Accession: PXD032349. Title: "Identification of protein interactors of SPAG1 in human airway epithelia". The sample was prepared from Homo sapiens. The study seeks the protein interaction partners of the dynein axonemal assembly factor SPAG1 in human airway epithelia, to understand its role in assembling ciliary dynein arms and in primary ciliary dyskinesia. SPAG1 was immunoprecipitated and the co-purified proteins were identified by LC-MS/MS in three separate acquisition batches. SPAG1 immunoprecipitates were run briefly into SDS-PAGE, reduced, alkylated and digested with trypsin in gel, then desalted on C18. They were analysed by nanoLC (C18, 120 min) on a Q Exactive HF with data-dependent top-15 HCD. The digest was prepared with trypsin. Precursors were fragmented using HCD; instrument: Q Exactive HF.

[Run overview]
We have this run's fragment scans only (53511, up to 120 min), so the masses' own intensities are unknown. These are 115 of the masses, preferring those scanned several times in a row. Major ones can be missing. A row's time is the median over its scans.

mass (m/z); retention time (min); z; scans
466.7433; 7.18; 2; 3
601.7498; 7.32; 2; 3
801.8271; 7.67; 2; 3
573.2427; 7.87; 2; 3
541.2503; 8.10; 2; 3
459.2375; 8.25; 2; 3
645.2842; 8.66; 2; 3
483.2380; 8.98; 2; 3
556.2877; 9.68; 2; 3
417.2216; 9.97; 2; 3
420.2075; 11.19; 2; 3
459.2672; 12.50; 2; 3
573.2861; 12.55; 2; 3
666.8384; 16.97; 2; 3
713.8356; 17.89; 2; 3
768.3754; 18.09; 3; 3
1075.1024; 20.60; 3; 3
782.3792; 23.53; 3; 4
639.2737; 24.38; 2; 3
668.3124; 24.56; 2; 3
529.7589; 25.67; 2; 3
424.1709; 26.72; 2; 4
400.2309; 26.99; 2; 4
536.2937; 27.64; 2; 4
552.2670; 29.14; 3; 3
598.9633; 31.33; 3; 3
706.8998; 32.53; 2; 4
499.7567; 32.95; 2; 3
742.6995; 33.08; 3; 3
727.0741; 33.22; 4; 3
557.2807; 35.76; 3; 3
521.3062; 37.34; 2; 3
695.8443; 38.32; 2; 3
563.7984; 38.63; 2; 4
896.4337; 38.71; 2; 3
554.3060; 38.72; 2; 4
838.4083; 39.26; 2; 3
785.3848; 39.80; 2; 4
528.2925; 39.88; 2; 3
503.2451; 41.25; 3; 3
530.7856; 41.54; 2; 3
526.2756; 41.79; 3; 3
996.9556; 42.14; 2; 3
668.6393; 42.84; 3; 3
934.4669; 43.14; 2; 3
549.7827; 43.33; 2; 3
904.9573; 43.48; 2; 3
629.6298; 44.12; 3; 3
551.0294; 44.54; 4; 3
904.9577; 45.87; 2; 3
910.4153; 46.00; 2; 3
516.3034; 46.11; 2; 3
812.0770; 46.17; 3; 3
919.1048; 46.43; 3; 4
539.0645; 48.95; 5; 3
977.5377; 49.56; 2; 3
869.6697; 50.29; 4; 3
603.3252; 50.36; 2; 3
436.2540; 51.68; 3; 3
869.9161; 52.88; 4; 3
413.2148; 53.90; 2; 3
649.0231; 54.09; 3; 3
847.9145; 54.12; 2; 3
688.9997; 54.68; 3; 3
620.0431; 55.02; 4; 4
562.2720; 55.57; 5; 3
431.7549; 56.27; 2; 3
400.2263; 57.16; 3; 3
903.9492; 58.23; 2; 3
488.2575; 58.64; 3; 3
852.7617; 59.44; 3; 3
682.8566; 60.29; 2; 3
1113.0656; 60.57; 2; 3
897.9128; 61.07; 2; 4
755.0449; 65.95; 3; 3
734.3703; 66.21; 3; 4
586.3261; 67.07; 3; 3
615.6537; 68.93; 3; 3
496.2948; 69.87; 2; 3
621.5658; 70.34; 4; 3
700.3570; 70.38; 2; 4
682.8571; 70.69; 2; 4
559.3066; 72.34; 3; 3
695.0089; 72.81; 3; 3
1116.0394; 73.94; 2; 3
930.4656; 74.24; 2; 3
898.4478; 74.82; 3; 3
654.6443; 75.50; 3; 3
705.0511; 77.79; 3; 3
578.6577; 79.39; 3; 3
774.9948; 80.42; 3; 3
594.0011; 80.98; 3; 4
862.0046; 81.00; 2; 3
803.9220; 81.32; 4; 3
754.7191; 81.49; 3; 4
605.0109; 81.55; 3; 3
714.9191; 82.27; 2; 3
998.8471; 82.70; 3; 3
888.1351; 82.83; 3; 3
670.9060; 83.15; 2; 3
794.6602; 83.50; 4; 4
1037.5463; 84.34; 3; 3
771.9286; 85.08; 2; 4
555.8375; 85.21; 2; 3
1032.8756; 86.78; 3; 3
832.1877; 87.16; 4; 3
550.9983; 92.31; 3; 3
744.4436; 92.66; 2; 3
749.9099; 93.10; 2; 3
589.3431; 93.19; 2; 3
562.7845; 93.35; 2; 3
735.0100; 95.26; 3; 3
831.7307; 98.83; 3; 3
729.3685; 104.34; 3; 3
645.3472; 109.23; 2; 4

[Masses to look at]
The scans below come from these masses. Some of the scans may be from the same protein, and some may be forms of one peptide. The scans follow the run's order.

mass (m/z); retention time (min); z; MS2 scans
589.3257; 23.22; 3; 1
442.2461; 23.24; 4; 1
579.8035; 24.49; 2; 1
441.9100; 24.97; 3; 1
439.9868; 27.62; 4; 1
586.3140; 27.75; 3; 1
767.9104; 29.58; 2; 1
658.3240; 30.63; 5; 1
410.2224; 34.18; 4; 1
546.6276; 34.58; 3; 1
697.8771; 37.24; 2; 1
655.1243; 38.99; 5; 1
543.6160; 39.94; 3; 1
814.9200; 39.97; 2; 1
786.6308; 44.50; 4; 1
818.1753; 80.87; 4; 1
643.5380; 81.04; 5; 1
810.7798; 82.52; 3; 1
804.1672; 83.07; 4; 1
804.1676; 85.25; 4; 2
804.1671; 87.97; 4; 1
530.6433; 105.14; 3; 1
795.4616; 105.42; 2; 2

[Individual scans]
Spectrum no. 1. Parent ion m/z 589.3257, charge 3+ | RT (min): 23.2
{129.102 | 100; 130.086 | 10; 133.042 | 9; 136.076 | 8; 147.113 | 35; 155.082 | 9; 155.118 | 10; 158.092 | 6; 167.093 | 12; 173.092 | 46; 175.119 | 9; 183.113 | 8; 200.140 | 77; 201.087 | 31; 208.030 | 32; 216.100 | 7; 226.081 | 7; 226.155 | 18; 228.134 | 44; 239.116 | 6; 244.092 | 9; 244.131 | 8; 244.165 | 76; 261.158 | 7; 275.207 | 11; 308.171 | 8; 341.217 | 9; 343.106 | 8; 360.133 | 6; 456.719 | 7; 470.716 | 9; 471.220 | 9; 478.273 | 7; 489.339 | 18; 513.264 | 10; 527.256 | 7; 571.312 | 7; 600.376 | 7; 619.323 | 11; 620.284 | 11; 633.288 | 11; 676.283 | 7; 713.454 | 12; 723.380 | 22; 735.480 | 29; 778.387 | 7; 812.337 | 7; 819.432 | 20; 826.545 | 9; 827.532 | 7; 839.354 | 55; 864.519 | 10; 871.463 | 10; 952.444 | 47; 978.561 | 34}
Ions assigned: y1 (147.11) | y2 (244.17) | y6 (600.38) | y7 (713.45) | y8 (826.55) | y15^2 (819.43) | b2 (244.13) | b8^2 (470.72) | b9^2 (527.26) | b11^2 (619.32) | y1-H2O (129.10) | y1-NH3 (130.09) | y2-H2O (226.16) | imm. C(cam) (133.04) | b8^2 isotope (471.22)
Best match: KDKEAC(cam)AHLLAITAPK [99%]

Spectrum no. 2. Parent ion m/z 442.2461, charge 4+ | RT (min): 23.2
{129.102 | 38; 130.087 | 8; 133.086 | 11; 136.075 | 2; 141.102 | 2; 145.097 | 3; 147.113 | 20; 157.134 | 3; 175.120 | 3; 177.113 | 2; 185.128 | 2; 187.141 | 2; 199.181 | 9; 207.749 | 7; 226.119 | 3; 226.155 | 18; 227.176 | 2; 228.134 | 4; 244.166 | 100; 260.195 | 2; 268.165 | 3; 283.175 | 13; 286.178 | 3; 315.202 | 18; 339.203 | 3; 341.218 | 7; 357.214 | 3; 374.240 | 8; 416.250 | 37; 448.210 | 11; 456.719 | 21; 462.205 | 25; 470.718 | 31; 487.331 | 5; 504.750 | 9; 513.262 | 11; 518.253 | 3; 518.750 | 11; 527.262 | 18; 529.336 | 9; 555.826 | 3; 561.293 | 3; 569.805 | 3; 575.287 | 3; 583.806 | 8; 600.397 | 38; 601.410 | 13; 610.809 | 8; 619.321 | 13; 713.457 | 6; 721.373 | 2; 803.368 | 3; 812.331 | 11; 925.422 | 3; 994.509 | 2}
The same neutral mass as scan 1, at another charge and at about the same time. Shared peaks include that scan's b8^2, b9^2, b11^2, y1, y2 and y7.
Ions assigned: y1 (147.11) | y2 (244.17) | y3 (315.20) | y4 (416.25) | y5 (529.34) | y7 (713.46) | b7 (803.37) | b8^2 (470.72) | b9^2 (527.26) | b10^2 (583.81) | b11^2 (619.32) | y1-H2O (129.10) | y1-NH3 (130.09) | y2-H2O (226.16) | b2-H2O (226.12) | b8-NH3^2 (462.21) | b9-H2O^2 (518.25) | b9-NH3^2 (518.75) | b10-NH3^2 (575.29) | b11-NH3^2 (610.81) | int(LA-CO) (157.13) | int(LA) (185.13) | int(LL-CO) (199.18) | int(LL) (227.18) | int(AIT-H2O) (268.17) | int(AIT) (286.18) | int(AITA) (357.21)
Best match: KDKEAC(cam)AHLLAITAPK [99%]

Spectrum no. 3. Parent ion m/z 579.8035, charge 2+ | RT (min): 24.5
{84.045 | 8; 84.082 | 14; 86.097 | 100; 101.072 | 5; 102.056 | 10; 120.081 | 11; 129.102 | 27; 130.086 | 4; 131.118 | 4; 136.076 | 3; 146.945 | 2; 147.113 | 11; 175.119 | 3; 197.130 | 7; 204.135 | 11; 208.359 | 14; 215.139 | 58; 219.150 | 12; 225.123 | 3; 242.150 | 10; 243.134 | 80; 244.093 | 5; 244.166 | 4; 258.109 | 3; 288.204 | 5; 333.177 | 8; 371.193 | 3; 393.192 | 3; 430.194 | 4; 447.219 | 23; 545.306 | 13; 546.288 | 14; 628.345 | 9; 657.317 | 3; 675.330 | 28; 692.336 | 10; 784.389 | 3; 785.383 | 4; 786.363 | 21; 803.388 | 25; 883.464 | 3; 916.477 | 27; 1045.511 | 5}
Ions assigned: y1 (147.11) | y2 (204.14) | y3 (333.18) | y4 (447.22) | y5 (546.29) | y6 (675.33) | y7 (803.39) | y8 (916.48) | y9 (1045.51) | b2 (243.13) | y1-H2O (129.10) | y1-NH3 (130.09) | y4-NH3 (430.19) | y6-H2O (657.32) | y7-H2O (785.38) | y7-NH3 (786.36) | y7-H2O^2 (393.19) | b2-H2O (225.12) | a2 (215.14) | int(IQ) (242.15) | int(NE) (244.09) | int(QE) (258.11) | int(EIQ) (371.19) | imm. E-H2O (84.05) | imm. K-NH3 (84.08) | imm. L/I (86.10) | imm. Q (101.07) | imm. E (102.06)
Best match: IEIQEVNEGK [99%]

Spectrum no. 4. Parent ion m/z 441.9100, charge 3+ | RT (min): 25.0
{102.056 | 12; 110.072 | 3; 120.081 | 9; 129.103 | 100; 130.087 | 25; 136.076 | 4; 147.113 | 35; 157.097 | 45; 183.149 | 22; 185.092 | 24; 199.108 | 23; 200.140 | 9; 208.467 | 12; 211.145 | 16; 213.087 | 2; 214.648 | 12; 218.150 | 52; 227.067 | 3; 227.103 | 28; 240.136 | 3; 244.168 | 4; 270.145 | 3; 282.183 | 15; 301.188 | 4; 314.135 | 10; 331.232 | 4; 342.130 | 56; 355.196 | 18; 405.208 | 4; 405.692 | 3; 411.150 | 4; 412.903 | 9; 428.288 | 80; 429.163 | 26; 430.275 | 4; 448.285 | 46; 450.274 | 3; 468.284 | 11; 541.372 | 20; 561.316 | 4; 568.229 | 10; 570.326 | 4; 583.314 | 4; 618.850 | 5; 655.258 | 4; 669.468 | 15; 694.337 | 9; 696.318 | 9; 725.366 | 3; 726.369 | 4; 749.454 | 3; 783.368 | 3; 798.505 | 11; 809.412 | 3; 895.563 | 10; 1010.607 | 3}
Ions assigned: y1 (147.11) | y2 (218.15) | y3 (331.23) | y4 (428.29) | y4^2 (214.65) | y5 (541.37) | y6 (669.47) | y7 (798.51) | y8 (895.56) | y8^2 (448.29) | y10^2 (570.33) | y11^2 (618.85) | y11^3 (412.90) | b2 (185.09) | b3 (314.14) | b4 (429.16) | b6 (655.26) | y1-H2O (129.10) | y1-NH3 (130.09) | y2-H2O (200.14) | y10-H2O^2 (561.32) | b4-H2O (411.15) | a2 (157.10) | int(LP-CO) (183.15) | int(PE-CO) (199.11) | int(LP) (211.15) | int(DP) (213.09) | int(PE) (227.10) | int(PIA) (282.18) | int(PED) (342.13) | int(PEK) (355.20) | int(PEKL) (468.28) | int(PEDPE) (568.23) | int(PEDPEK) (696.32) | imm. E (102.06)
Best match: SPEDPEKLPIAK [99%]

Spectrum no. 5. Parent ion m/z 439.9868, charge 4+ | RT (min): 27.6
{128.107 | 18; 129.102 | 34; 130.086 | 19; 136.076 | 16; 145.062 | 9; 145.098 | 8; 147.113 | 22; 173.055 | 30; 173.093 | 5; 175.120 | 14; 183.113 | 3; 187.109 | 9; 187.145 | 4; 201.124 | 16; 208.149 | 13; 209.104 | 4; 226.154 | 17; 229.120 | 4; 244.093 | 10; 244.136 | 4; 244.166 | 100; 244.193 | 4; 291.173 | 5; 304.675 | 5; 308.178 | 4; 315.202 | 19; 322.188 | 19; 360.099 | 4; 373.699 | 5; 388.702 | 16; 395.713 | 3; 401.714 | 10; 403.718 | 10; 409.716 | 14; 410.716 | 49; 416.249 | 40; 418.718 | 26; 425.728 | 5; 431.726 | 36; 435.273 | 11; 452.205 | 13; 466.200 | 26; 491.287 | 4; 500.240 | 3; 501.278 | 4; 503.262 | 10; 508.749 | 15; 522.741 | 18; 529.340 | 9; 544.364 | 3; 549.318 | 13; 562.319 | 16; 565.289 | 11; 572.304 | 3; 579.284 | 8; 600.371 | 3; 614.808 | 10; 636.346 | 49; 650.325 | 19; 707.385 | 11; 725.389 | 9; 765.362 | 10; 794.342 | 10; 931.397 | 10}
Relative to scan 1, the neutral mass is about 9.04 Da lighter. Recurring here: scan 1's y1, y2 and y6. Moved by the same mass, divided by the ion's charge: that scan's b8^2 to 466.20, b9^2 to 522.74, b11^2 to 614.81.
Ions assigned: y1 (147.11) | y2 (244.17) | y3 (315.20) | y4 (416.25) | y5 (529.34) | y6 (600.37) | b5 (572.30) | b7 (794.34) | b8 (931.40) | b8^2 (466.20) | b9^2 (522.74) | b10^2 (579.28) | b11^2 (614.81) | y1-H2O (129.10) | y1-NH3 (130.09) | y2-H2O (226.15) | int(AHL) (322.19) | int(C(triox)AH) (360.10) | int(AHLL) (435.27)
Best match: KDKEAC(triox)AHLLAITAPK [85%]

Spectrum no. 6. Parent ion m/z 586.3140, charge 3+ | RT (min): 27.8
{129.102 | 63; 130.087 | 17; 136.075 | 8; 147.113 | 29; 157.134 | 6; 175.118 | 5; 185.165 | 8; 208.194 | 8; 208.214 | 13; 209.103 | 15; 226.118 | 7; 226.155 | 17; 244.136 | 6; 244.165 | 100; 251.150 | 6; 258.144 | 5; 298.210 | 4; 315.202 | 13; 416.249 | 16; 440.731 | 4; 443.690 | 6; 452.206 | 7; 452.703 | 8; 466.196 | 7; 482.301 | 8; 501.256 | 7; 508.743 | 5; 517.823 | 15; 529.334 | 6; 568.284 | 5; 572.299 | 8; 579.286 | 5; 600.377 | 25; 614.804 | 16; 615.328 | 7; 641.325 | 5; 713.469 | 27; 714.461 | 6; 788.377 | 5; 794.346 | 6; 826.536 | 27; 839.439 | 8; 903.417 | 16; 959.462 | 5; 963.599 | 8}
Same neutral mass as scan 5, at another charge and at about the same time. The peaks in common include that scan's b10^2, b11^2, y1, y2, y3, y4, y5 and y6.
Ions assigned: y1 (147.11) | y2 (244.17) | y3 (315.20) | y4 (416.25) | y5 (529.33) | y6 (600.38) | y7 (713.47) | y8 (826.54) | y9 (963.60) | y9^2 (482.30) | y10^2 (517.82) | b5 (572.30) | b7 (794.35) | b8^2 (466.20) | b10^2 (579.29) | b11^2 (614.80) | y1-H2O (129.10) | y1-NH3 (130.09) | y2-H2O (226.16) | b2-H2O (226.12) | int(AH) (209.10) | int(HL) (251.15) | int(KE) (258.14) | int(LLA) (298.21)
Best match: KDKEAC(triox)AHLLAITAPK [90%]

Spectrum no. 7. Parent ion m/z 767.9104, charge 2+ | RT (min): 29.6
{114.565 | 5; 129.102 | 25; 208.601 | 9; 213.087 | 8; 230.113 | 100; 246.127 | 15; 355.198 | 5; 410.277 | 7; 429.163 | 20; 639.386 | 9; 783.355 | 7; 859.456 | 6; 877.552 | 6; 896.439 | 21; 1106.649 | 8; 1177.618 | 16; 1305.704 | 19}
Relative to scan 4, this peptide measures about 211.10 Da heavier. Shared peaks include that scan's b4. Shifted by that mass: scan 4's y4 to 639.39 (y6 here), y8 to 1106.65 (y10 here).
Ions assigned: y2 (230.11) | y6 (639.39) | y10 (1106.65) | b4 (429.16) | b7 (783.36) | b8 (896.44) | b11 (1177.62) | b12 (1305.70) | y2-NH3 (213.09) | int(PEK) (355.20) | int(PIAK) (410.28)
Best match: SPEDPEKLPIAKPN [90%]

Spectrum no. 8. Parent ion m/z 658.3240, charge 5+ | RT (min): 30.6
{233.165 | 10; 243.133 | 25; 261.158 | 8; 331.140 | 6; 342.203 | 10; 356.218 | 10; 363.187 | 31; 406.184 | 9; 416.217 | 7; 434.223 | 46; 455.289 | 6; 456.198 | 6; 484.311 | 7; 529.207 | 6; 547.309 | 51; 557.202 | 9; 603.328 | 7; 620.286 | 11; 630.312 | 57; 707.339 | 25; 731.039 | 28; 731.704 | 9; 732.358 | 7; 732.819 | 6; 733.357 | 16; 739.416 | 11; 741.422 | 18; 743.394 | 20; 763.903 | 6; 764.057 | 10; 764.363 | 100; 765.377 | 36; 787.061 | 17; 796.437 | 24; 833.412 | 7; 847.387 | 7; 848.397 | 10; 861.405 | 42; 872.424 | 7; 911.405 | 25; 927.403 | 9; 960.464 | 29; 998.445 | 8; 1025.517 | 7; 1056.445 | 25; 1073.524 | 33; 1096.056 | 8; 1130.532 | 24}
Ions assigned: y3 (363.19) | y4 (434.22) | y5 (547.31) | y6 (707.34) | y7 (764.36) | y8 (911.41) | y8^2 (456.20) | y9 (998.45) | b4 (484.31) | b6 (741.42) | b13^2 (763.90) | b20^2 (1096.06) | b20^3 (731.04) | b21^3 (764.06) | y4-H2O (416.22) | y17-H2O^2 (872.42) | int(IE) (243.13) | int(IEI) (356.22)
Best match: KIEIQEVNEGKEEPGRPAGEVSM(ox)GC(cam)LASEK [90%]

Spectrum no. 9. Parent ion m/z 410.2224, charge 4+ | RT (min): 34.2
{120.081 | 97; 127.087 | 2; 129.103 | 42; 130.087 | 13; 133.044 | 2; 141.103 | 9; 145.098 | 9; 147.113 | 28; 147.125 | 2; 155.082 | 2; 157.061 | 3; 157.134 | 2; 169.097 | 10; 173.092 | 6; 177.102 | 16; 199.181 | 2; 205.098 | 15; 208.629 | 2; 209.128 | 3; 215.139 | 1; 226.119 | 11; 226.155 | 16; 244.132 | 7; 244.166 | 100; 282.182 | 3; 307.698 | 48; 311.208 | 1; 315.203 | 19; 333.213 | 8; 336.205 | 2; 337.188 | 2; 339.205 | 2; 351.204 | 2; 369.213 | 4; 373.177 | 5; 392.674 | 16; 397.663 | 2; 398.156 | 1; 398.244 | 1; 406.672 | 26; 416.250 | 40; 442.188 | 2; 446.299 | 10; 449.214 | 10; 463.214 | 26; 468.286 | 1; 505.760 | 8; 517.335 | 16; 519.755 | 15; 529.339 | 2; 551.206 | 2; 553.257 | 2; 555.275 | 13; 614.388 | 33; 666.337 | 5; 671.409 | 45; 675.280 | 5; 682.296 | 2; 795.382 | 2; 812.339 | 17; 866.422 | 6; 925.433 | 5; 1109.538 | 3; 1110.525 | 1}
Relative to scan 1, the neutral mass is about 128.09 Da lighter. Recurring here: scan 1's y1 and y2. Moved by the same mass, divided by the ion's charge: that scan's b8^2 to 406.67 (b7^2 here), b9^2 to 463.21 (b8^2 here), b11^2 to 555.28 (b10^2 here).
Ions assigned: y1 (147.11) | y2 (244.17) | y3 (315.20) | y4 (416.25) | y4^2 (208.63) | y5 (529.34) | b2 (244.13) | b3 (373.18) | b6 (675.28) | b7 (812.34) | b7^2 (406.67) | b8 (925.43) | b8^2 (463.21) | b9^2 (519.76) | b10 (1109.54) | b10^2 (555.28) | y1-H2O (129.10) | y1-NH3 (130.09) | y2-H2O (226.16) | y4-H2O (398.24) | b2-H2O (226.12) | b7-H2O^2 (397.66) | b7-NH3^2 (398.16) | int(AP-CO) (141.10) | int(TA-CO) (145.10) | int(TA-H2O) (155.08) | int(AP) (169.10) | int(TA) (173.09) | int(IT) (215.14) | imm. C(cam) (133.04)
Best match: DKEAC(cam)AHLLAITAPK [99%]

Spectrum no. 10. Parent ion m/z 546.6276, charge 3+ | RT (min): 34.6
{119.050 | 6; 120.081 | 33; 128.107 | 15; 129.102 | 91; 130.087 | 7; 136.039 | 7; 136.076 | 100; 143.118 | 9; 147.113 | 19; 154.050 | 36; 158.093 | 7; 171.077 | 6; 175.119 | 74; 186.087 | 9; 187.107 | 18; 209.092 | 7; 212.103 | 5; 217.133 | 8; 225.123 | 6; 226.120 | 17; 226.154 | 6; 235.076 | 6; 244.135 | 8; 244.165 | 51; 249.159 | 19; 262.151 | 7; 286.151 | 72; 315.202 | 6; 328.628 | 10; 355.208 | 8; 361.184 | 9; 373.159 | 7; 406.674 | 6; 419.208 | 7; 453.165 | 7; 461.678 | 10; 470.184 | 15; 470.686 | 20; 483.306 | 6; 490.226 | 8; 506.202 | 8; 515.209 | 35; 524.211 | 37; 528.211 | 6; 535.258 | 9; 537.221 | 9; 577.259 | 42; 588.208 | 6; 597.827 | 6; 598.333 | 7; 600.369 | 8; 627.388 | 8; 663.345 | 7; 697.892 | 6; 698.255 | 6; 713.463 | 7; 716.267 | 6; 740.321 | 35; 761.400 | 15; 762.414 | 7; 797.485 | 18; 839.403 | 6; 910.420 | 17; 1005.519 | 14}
Same neutral mass as scan 9, at another charge and at about the same time. Shared peaks include scan 9's b7^2, y1, y2 and y3.
Ions assigned: y1 (147.11) | y2 (244.17) | y3 (315.20) | y6 (600.37) | y7 (713.46) | y11^2 (597.83) | b7^2 (406.67) | y1-H2O (129.10) | y1-NH3 (130.09) | y2-H2O (226.15) | b2-H2O (226.12) | y11^2 isotope (598.33)
Best match: DKEAC(cam)AHLLAITAPK [90%]

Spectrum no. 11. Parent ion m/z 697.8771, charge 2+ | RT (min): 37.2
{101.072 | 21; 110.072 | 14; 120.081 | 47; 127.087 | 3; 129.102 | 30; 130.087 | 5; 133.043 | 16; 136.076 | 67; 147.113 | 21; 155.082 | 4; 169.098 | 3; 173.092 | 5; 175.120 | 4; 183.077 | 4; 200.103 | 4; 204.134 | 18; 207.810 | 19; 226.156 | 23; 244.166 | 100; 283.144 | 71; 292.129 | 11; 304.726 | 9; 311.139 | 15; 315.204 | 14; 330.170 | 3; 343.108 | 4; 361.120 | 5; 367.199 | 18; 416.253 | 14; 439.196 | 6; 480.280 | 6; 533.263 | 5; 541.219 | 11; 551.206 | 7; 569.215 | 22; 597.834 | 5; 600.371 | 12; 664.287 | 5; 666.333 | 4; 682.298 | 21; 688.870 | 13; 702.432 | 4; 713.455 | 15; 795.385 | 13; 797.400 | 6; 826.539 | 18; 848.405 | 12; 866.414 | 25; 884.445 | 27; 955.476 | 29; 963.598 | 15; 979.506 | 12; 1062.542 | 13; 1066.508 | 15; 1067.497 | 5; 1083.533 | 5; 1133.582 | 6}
Relative to scan 9, this peptide measures about 243.12 Da lighter. The peaks in common include that scan's y1, y2, y3 and y4. Shifted by that mass: that scan's b7 to 569.22 (b5 here), b8 to 682.30 (b6 here), b10 to 866.41 (b8 here).
Ions assigned: y1 (147.11) | y2 (244.17) | y3 (315.20) | y4 (416.25) | y6 (600.37) | y7 (713.46) | y8 (826.54) | y9 (963.60) | y11^2 (597.83) | b3 (361.12) | b5 (569.22) | b6 (682.30) | b7 (795.39) | b8 (866.41) | b9 (979.51) | y1-H2O (129.10) | y1-NH3 (130.09) | y2-H2O (226.16) | b2-H2O (183.08) | b3-H2O (343.11) | b5-H2O (551.21) | b6-H2O (664.29) | b8-H2O (848.41) | b10-H2O (1062.54) | b11-H2O (1133.58) | a2 (173.09) | a5 (541.22) | p-H2O^2 (688.87) | int(AP) (169.10) | imm. H (110.07) | imm. C(cam) (133.04)
Best match: EAC(cam)AHLLAITAPK [99%]
Apparently also in the isolation window: FYQASTSELYGK, 2+, precursor 697.34. Ions: y2 (204.13) | b2 (311.14) | y3 (367.20) | b3 (439.20) | y4 (480.28) | y7 (797.40) | y9 (955.48) | y10 (1083.53)

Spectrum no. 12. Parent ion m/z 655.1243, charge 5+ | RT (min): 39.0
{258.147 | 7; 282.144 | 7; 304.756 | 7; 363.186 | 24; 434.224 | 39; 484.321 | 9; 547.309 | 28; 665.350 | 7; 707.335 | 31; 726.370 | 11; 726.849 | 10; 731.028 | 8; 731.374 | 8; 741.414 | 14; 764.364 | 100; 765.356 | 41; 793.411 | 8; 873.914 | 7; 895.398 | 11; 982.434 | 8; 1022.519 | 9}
Against scan 8, this peptide measures about 16.00 Da lighter. Shared peaks include scan 8's b4, b6, b20^3, y3, y4, y5, y6 and y7. Moved by the same mass: scan 8's y8 to 895.40, y9 to 982.43.
Ions assigned: y3 (363.19) | y4 (434.22) | y5 (547.31) | y6 (707.34) | y7 (764.36) | y8 (895.40) | y9 (982.43) | b4 (484.32) | b6 (741.41) | b20^3 (731.03) | y2-H2O (258.15) | b19-H2O^2 (1022.52)
Best match: KIEIQEVNEGKEEPGRPAGEVSMGC(cam)LASEK [90%]

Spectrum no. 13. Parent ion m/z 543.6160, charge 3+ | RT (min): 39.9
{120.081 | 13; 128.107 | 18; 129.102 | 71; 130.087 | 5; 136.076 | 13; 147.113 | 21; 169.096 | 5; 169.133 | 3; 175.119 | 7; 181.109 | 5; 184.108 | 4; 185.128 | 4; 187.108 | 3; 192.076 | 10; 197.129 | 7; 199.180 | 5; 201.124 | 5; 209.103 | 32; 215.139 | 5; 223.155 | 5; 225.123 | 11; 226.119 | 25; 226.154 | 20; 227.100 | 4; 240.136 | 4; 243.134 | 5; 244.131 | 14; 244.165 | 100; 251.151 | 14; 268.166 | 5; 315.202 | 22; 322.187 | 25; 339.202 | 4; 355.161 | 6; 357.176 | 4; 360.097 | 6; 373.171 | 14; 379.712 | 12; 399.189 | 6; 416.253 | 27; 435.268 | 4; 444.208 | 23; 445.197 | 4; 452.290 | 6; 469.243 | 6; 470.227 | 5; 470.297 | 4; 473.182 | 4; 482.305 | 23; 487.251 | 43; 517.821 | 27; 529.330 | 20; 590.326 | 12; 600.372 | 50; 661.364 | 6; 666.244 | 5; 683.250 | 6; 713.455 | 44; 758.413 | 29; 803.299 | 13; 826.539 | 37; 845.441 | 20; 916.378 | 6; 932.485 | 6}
Compared with scan 9, the neutral mass is about 9.03 Da lighter. Recurring here: scan 9's b2, b3, y1, y2, y3, y4 and y5. Shifted by that mass: scan 9's b6 to 666.24, b7 to 803.30, b8 to 916.38.
Ions assigned: y1 (147.11) | y2 (244.17) | y3 (315.20) | y4 (416.25) | y5 (529.33) | y6 (600.37) | y7 (713.46) | y8 (826.54) | y9^2 (482.31) | y10^2 (517.82) | b2 (244.13) | b3 (373.17) | b4 (444.21) | b6 (666.24) | b7 (803.30) | b8 (916.38) | y1-H2O (129.10) | y1-NH3 (130.09) | y2-H2O (226.15) | b2-H2O (226.12) | b2-NH3 (227.10) | b3-H2O (355.16) | int(AP) (169.10) | int(AH-CO) (181.11) | int(LA) (185.13) | int(IT-H2O) (197.13) | int(AH) (209.10) | int(IT) (215.14) | int(HL-CO) (223.16) | int(HL) (251.15) | int(AHL) (322.19) | int(C(triox)AH) (360.10) | int(AHLL) (435.27) | int(C(triox)AHL) (473.18)
Best match: DKEAC(triox)AHLLAITAPK [90%]

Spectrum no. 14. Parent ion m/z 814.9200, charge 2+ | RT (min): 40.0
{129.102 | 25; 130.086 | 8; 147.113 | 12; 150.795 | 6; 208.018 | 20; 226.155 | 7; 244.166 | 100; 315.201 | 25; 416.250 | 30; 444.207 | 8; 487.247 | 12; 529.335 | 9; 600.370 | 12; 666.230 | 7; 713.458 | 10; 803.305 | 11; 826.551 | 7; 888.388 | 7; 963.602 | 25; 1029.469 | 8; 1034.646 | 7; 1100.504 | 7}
The same neutral mass as scan 13, in a different charge state and at about the same time. The peaks in common include that scan's y1, y2, y3, y4, y5, y6, y7 and y8.
Ions assigned: y1 (147.11) | y2 (244.17) | y3 (315.20) | y4 (416.25) | y5 (529.34) | y6 (600.37) | y7 (713.46) | y8 (826.55) | y9 (963.60) | y10 (1034.65) | b4 (444.21) | b6 (666.23) | b7 (803.31) | b9 (1029.47) | b10 (1100.50) | y1-H2O (129.10) | y1-NH3 (130.09) | y2-H2O (226.16)
Best match: DKEAC(triox)AHLLAITAPK [85%]

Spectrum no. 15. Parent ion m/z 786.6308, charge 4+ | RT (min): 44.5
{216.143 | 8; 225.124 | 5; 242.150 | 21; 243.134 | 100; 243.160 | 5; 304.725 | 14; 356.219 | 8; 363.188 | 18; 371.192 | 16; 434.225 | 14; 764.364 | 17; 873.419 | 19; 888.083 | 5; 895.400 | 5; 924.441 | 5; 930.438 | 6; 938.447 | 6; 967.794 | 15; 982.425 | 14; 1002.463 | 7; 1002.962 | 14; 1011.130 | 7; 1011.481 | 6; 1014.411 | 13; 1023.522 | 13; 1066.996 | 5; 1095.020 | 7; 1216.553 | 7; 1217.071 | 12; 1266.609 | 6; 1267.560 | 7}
Compared with scan 12, the neutral mass is about 128.09 Da lighter. Shared peaks include scan 12's y3, y4, y7, y8 and y9.
Ions assigned: y3 (363.19) | y4 (434.23) | y7 (764.36) | y8 (895.40) | y9 (982.43) | y12 (1267.56) | y17^2 (873.42) | y19^2 (1002.46) | y21^2 (1095.02) | y23^2 (1216.55) | y27^3 (967.79) | b2 (243.13) | b3 (356.22) | b2-H2O (225.12) | b8-NH3 (938.45) | int(IQ) (242.15) | int(EIQ) (371.19) | y19^2 isotope (1002.96)
Best match: IEIQEVNEGKEEPGRPAGEVSMGC(cam)LASEK [90%]

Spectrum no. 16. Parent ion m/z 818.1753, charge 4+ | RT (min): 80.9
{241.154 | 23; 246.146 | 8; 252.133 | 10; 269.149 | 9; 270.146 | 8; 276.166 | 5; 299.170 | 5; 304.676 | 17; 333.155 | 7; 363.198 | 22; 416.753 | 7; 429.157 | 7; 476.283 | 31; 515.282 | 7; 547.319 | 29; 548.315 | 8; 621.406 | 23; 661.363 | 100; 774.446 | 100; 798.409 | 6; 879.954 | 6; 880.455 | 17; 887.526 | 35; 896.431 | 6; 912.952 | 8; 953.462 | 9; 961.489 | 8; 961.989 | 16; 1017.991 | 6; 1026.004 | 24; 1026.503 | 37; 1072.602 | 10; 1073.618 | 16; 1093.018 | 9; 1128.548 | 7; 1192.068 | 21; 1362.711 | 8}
Ions assigned: y2 (276.17) | y3 (363.20) | y4 (476.28) | y5 (547.32) | y6 (661.36) | y7 (774.45) | y8 (887.53) | y10 (1072.60) | b4 (429.16) | b8 (896.43) | b12 (1362.71) | b16^2 (879.95) | b17^2 (961.49) | b18^2 (1026.00) | b21^2 (1192.07) | int(GQI) (299.17) | int(FGQ) (333.16) | b17^2 isotope (961.99) | b18^2 isotope (1026.50)
Best match: SPEDPEKLPIAK(cam)PNNAYEFGQIINALSTR [25%]; SPEDPEK(cam)LPIAKPNNAYEFGQIINALSTR [20%]; SPEDPE(cam)KLPIAKPNNAYEFGQIINALSTR [15%]; (cam)-SPEDPEKLPIAKPNNAYEFGQIINALSTR [5%]
The peaks do not settle the modification site.

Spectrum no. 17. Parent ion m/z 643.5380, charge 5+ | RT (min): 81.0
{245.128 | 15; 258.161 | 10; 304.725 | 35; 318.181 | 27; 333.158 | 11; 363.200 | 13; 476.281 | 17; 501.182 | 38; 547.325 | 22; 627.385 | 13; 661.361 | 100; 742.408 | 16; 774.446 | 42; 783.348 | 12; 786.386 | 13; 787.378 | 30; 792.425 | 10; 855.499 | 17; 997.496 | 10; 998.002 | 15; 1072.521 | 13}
Ions assigned: y3 (363.20) | y4 (476.28) | y5 (547.33) | y6 (661.36) | y7 (774.45) | b7 (783.35) | b18^2 (997.50) | int(FGQ) (333.16) | b18^2 isotope (998.00)
Best match: SPEDPEKLPIAKPNNAYEFGQIINALSTR isolated at M+1 [90%]

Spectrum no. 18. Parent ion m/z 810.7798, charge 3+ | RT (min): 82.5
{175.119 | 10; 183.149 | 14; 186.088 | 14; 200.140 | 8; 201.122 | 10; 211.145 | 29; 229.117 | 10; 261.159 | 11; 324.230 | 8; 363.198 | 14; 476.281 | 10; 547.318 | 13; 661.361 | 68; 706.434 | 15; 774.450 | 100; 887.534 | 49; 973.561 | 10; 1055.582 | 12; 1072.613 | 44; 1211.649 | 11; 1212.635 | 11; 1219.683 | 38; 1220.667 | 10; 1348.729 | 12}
Ions assigned: y1 (175.12) | y3 (363.20) | y4 (476.28) | y5 (547.32) | y6 (661.36) | y7 (774.45) | y8 (887.53) | y10 (1072.61) | y11 (1219.68) | y12 (1348.73) | b2 (211.15) | b3 (324.23) | b11 (1211.65) | y10-NH3 (1055.58) | a2 (183.15) | int(NA) (186.09) | int(AK) (200.14) | int(LS) (201.12)
Best match: LPIAKPNNAYEFGQIINALSTR [99%]

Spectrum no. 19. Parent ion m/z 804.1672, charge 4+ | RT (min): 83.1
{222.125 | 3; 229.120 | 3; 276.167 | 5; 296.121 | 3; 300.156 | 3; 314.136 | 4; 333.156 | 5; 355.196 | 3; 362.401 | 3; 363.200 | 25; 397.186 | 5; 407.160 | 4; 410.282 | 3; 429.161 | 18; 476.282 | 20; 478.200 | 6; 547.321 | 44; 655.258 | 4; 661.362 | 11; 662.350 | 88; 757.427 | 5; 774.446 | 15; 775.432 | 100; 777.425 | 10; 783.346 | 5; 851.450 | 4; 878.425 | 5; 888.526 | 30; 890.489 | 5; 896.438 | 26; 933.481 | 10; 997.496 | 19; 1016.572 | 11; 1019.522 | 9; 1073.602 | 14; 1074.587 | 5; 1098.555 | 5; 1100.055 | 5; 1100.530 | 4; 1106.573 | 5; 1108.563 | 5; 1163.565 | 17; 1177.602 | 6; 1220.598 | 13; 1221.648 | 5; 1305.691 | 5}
Relative to scan 18, the neutral mass is about 783.32 Da heavier. Shared peaks include scan 18's y3, y4 and y5.
Ions assigned: y2 (276.17) | y3 (363.20) | y4 (476.28) | y5 (547.32) | y6 (662.35) | y7 (775.43) | y8 (888.53) | y9 (1016.57) | y10 (1073.60) | b3 (314.14) | b4 (429.16) | b6 (655.26) | b7 (783.35) | b8 (896.44) | b10 (1106.57) | b11 (1177.60) | b12 (1305.69) | b16^2 (851.45) | b18^2 (997.50) | b21^2 (1163.57) | y7-H2O (757.43) | b3-H2O (296.12) | b8-H2O (878.43) | int(IN(deam)) (229.12) | int(IN(deam)A) (300.16) | int(FGQ) (333.16) | int(PEK) (355.20) | int(PNNA) (397.19)
Best match: SPEDPEKLPIAKPNNAYEFGQIIN(deam)ALSTR [98%]

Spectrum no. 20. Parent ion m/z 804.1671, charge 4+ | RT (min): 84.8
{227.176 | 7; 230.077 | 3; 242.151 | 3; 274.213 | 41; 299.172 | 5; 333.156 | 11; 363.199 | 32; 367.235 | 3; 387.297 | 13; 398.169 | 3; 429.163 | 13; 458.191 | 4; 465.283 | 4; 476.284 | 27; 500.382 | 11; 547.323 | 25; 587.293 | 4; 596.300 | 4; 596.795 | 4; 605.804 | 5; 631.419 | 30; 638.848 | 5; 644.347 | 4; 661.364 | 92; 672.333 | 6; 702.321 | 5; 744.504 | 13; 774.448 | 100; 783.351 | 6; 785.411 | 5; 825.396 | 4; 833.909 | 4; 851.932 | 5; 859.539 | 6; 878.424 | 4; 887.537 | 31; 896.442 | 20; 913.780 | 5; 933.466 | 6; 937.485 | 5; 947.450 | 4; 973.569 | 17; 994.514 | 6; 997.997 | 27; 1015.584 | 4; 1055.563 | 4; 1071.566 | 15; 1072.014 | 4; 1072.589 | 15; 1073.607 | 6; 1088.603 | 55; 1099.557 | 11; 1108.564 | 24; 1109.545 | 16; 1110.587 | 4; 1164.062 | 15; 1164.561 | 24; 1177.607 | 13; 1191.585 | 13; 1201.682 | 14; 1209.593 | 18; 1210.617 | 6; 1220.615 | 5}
Ions assigned: y3 (363.20) | y4 (476.28) | y5 (547.32) | y6 (661.36) | y7 (774.45) | y8 (887.54) | y9 (1015.58) | b4 (429.16) | b7 (783.35) | b8 (896.44) | b11 (1177.61) | b16^2 (851.93) | b17^2 (933.47) | b18^2 (998.00) | b21^2 (1164.06) | b22^2 (1220.62) | y6-NH3 (644.35) | y11-H2O (1201.68) | b8-H2O (878.42) | int(II) (227.18) | int(N(deam)N) (230.08) | int(QI) (242.15) | int(GQI) (299.17) | int(FGQ) (333.16) | int(PN(deam)NA) (398.17) | b21^2 isotope (1164.56)
Best match: SPEDPEKLPIAKPN(deam)NAYEFGQIINALSTR [50%]; SPEDPEKLPIAKPNN(deam)AYEFGQIINALSTR [45%]
The peaks do not settle the modification site.

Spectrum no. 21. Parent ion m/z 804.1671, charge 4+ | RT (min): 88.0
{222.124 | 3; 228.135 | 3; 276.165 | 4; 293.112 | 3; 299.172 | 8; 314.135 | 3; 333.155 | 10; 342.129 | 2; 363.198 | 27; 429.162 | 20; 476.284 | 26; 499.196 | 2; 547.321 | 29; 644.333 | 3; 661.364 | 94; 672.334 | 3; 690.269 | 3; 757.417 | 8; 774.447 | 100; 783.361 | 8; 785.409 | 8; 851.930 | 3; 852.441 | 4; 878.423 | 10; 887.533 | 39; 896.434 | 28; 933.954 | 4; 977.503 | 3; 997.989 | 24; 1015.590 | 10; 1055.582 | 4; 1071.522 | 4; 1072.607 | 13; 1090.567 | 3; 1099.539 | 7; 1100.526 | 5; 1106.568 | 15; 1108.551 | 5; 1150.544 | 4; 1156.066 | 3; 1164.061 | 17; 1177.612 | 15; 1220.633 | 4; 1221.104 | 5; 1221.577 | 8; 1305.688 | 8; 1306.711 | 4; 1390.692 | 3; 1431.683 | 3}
Ions assigned: y2 (276.17) | y3 (363.20) | y4 (476.28) | y5 (547.32) | y6 (661.36) | y7 (774.45) | y8 (887.53) | y9 (1015.59) | y10 (1072.61) | b3 (314.14) | b4 (429.16) | b7 (783.36) | b8 (896.43) | b10 (1106.57) | b11 (1177.61) | b16^2 (851.93) | b18^2 (997.99) | b19^2 (1071.52) | b21^2 (1164.06) | y6-NH3 (644.33) | y7-NH3 (757.42) | y10-NH3 (1055.58) | b8-H2O (878.42) | int(IN) (228.14) | int(YE) (293.11) | int(GQI) (299.17) | int(FGQ) (333.16) | int(PED) (342.13) | int(PN(deam)NAYE) (690.27)
Best match: SPEDPEKLPIAKPN(deam)NAYEFGQIINALSTR [50%]; SPEDPEKLPIAKPNN(deam)AYEFGQIINALSTR [45%]
The peaks do not settle the modification site.

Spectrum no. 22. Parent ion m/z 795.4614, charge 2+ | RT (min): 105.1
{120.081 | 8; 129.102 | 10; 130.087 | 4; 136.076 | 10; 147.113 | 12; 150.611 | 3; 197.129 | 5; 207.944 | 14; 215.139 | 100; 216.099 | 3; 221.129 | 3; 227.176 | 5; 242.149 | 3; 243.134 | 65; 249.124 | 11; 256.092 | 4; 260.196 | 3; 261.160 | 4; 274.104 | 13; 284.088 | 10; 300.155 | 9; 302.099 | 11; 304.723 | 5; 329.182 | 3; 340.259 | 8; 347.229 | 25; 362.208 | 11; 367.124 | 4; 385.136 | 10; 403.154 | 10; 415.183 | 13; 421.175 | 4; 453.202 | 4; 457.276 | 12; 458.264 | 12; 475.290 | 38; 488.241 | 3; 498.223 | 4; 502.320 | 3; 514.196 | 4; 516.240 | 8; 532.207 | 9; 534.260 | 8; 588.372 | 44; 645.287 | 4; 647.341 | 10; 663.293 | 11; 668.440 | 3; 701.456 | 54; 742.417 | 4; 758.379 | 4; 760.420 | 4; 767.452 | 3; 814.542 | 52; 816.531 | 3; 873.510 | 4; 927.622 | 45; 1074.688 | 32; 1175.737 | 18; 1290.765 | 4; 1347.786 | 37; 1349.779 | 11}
Ions assigned: y1 (147.11) | y2 (260.20) | y3 (347.23) | y4 (475.29) | y5 (588.37) | y6 (701.46) | y7 (814.54) | y8 (927.62) | y9 (1074.69) | y10 (1175.74) | y11 (1290.77) | y12 (1347.79) | b2 (243.13) | b3 (300.16) | b4 (415.18) | b6 (663.29) | y1-H2O (129.10) | y1-NH3 (130.09) | y4-H2O (457.28) | y4-NH3 (458.26) | b5-H2O (498.22) | b6-H2O (645.29) | b7-H2O (758.38) | a2 (215.14) | int(QS) (216.10) | int(TF-CO) (221.13) | int(LL) (227.18) | int(IQ) (242.15) | int(TF) (249.12) | int(GDT-H2O) (256.09) | int(FL) (261.16) | int(GDT) (274.10) | int(EGD-H2O) (284.09) | int(EGD) (302.10) | int(IQS) (329.18) | int(LLL) (340.26) | int(TFL) (362.21) | int(GDTF) (421.18) | imm. F (120.08)
Best match: LEGDTFLLLIQSLK [99%]

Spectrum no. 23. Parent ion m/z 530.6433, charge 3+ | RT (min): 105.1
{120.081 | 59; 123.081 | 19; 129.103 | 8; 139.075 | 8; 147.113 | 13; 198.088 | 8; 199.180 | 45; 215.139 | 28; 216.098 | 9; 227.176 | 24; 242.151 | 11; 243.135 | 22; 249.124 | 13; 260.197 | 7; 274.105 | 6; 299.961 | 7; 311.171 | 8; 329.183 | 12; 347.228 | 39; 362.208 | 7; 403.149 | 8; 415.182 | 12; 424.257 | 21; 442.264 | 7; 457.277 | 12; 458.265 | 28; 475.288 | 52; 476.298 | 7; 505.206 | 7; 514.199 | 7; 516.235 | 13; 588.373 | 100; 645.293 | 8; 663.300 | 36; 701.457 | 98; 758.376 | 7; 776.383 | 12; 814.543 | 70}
Same neutral mass as scan 22, in a different charge state and at about the same time. Recurring here: scan 22's b6, y1, y2, y3, y4, y5, y6 and y7.
Ions assigned: y1 (147.11) | y2 (260.20) | y3 (347.23) | y4 (475.29) | y5 (588.37) | y6 (701.46) | y7 (814.54) | b2 (243.14) | b4 (415.18) | b5 (516.24) | b6 (663.30) | b7 (776.38) | y1-H2O (129.10) | y4-H2O (457.28) | y4-NH3 (458.27) | b6-H2O (645.29) | b7-H2O (758.38) | a2 (215.14) | int(QS-H2O) (198.09) | int(LL-CO) (199.18) | int(QS) (216.10) | int(LL) (227.18) | int(IQ) (242.15) | int(TF) (249.12) | int(GDT) (274.11) | int(IQS-H2O) (311.17) | int(IQS) (329.18) | int(TFL) (362.21) | int(EGDT) (403.15) | int(LIQS) (442.26) | imm. F (120.08)
Best match: LEGDTFLLLIQSLK [99%]

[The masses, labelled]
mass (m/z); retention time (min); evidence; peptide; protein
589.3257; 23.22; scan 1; KDKEAC(cam)AHLLAITAPK; SPAG1
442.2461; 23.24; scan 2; KDKEAC(cam)AHLLAITAPK; SPAG1
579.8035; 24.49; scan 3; IEIQEVNEGK; SPAG1
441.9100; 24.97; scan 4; SPEDPEKLPIAK; SPAG1
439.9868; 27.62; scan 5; KDKEAC(triox)AHLLAITAPK; SPAG1
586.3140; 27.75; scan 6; KDKEAC(triox)AHLLAITAPK; SPAG1
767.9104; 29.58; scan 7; SPEDPEKLPIAKPN; SPAG1
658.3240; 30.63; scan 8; KIEIQEVNEGKEEPGRPAGEVSM(ox)GC(cam)LASEK; SPAG1
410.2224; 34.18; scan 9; DKEAC(cam)AHLLAITAPK; SPAG1
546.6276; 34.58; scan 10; DKEAC(cam)AHLLAITAPK; SPAG1
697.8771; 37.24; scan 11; EAC(cam)AHLLAITAPK; SPAG1
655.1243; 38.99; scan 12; KIEIQEVNEGKEEPGRPAGEVSMGC(cam)LASEK; SPAG1
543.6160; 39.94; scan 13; DKEAC(triox)AHLLAITAPK; SPAG1
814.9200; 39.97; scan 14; DKEAC(triox)AHLLAITAPK; SPAG1
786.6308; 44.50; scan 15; IEIQEVNEGKEEPGRPAGEVSMGC(cam)LASEK; SPAG1
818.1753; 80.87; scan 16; SPEDPEKLPIAK(cam)PNNAYEFGQIINALSTR (only a guess); SPAG1, if the peptide is right
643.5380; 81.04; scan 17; SPEDPEKLPIAKPNNAYEFGQIINALSTR isolated at M+1; SPAG1
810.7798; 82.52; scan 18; LPIAKPNNAYEFGQIINALSTR; SPAG1
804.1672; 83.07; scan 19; SPEDPEKLPIAKPNNAYEFGQIIN(deam)ALSTR; SPAG1
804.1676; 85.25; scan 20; SPEDPEKLPIAKPN(deam)NAYEFGQIINALSTR (site uncertain); SPAG1
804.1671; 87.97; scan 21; SPEDPEKLPIAKPN(deam)NAYEFGQIINALSTR (site uncertain); SPAG1
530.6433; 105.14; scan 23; LEGDTFLLLIQSLK; SPAG1
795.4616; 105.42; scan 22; LEGDTFLLLIQSLK; SPAG1

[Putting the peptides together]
- Scans 1, 2, 3, 4, 5, 6, 7, 8, 9, 10, 11, 12, 13, 14, 15, 17, 18, 19, 20, 21, 22 and 23: 11 peptides of Sperm-associated antigen 1 (SPAG1, Q07617). These scans cover residues 755-784, 791-835 and 845-858 of its 926 residues. Scan 16 may belong here too.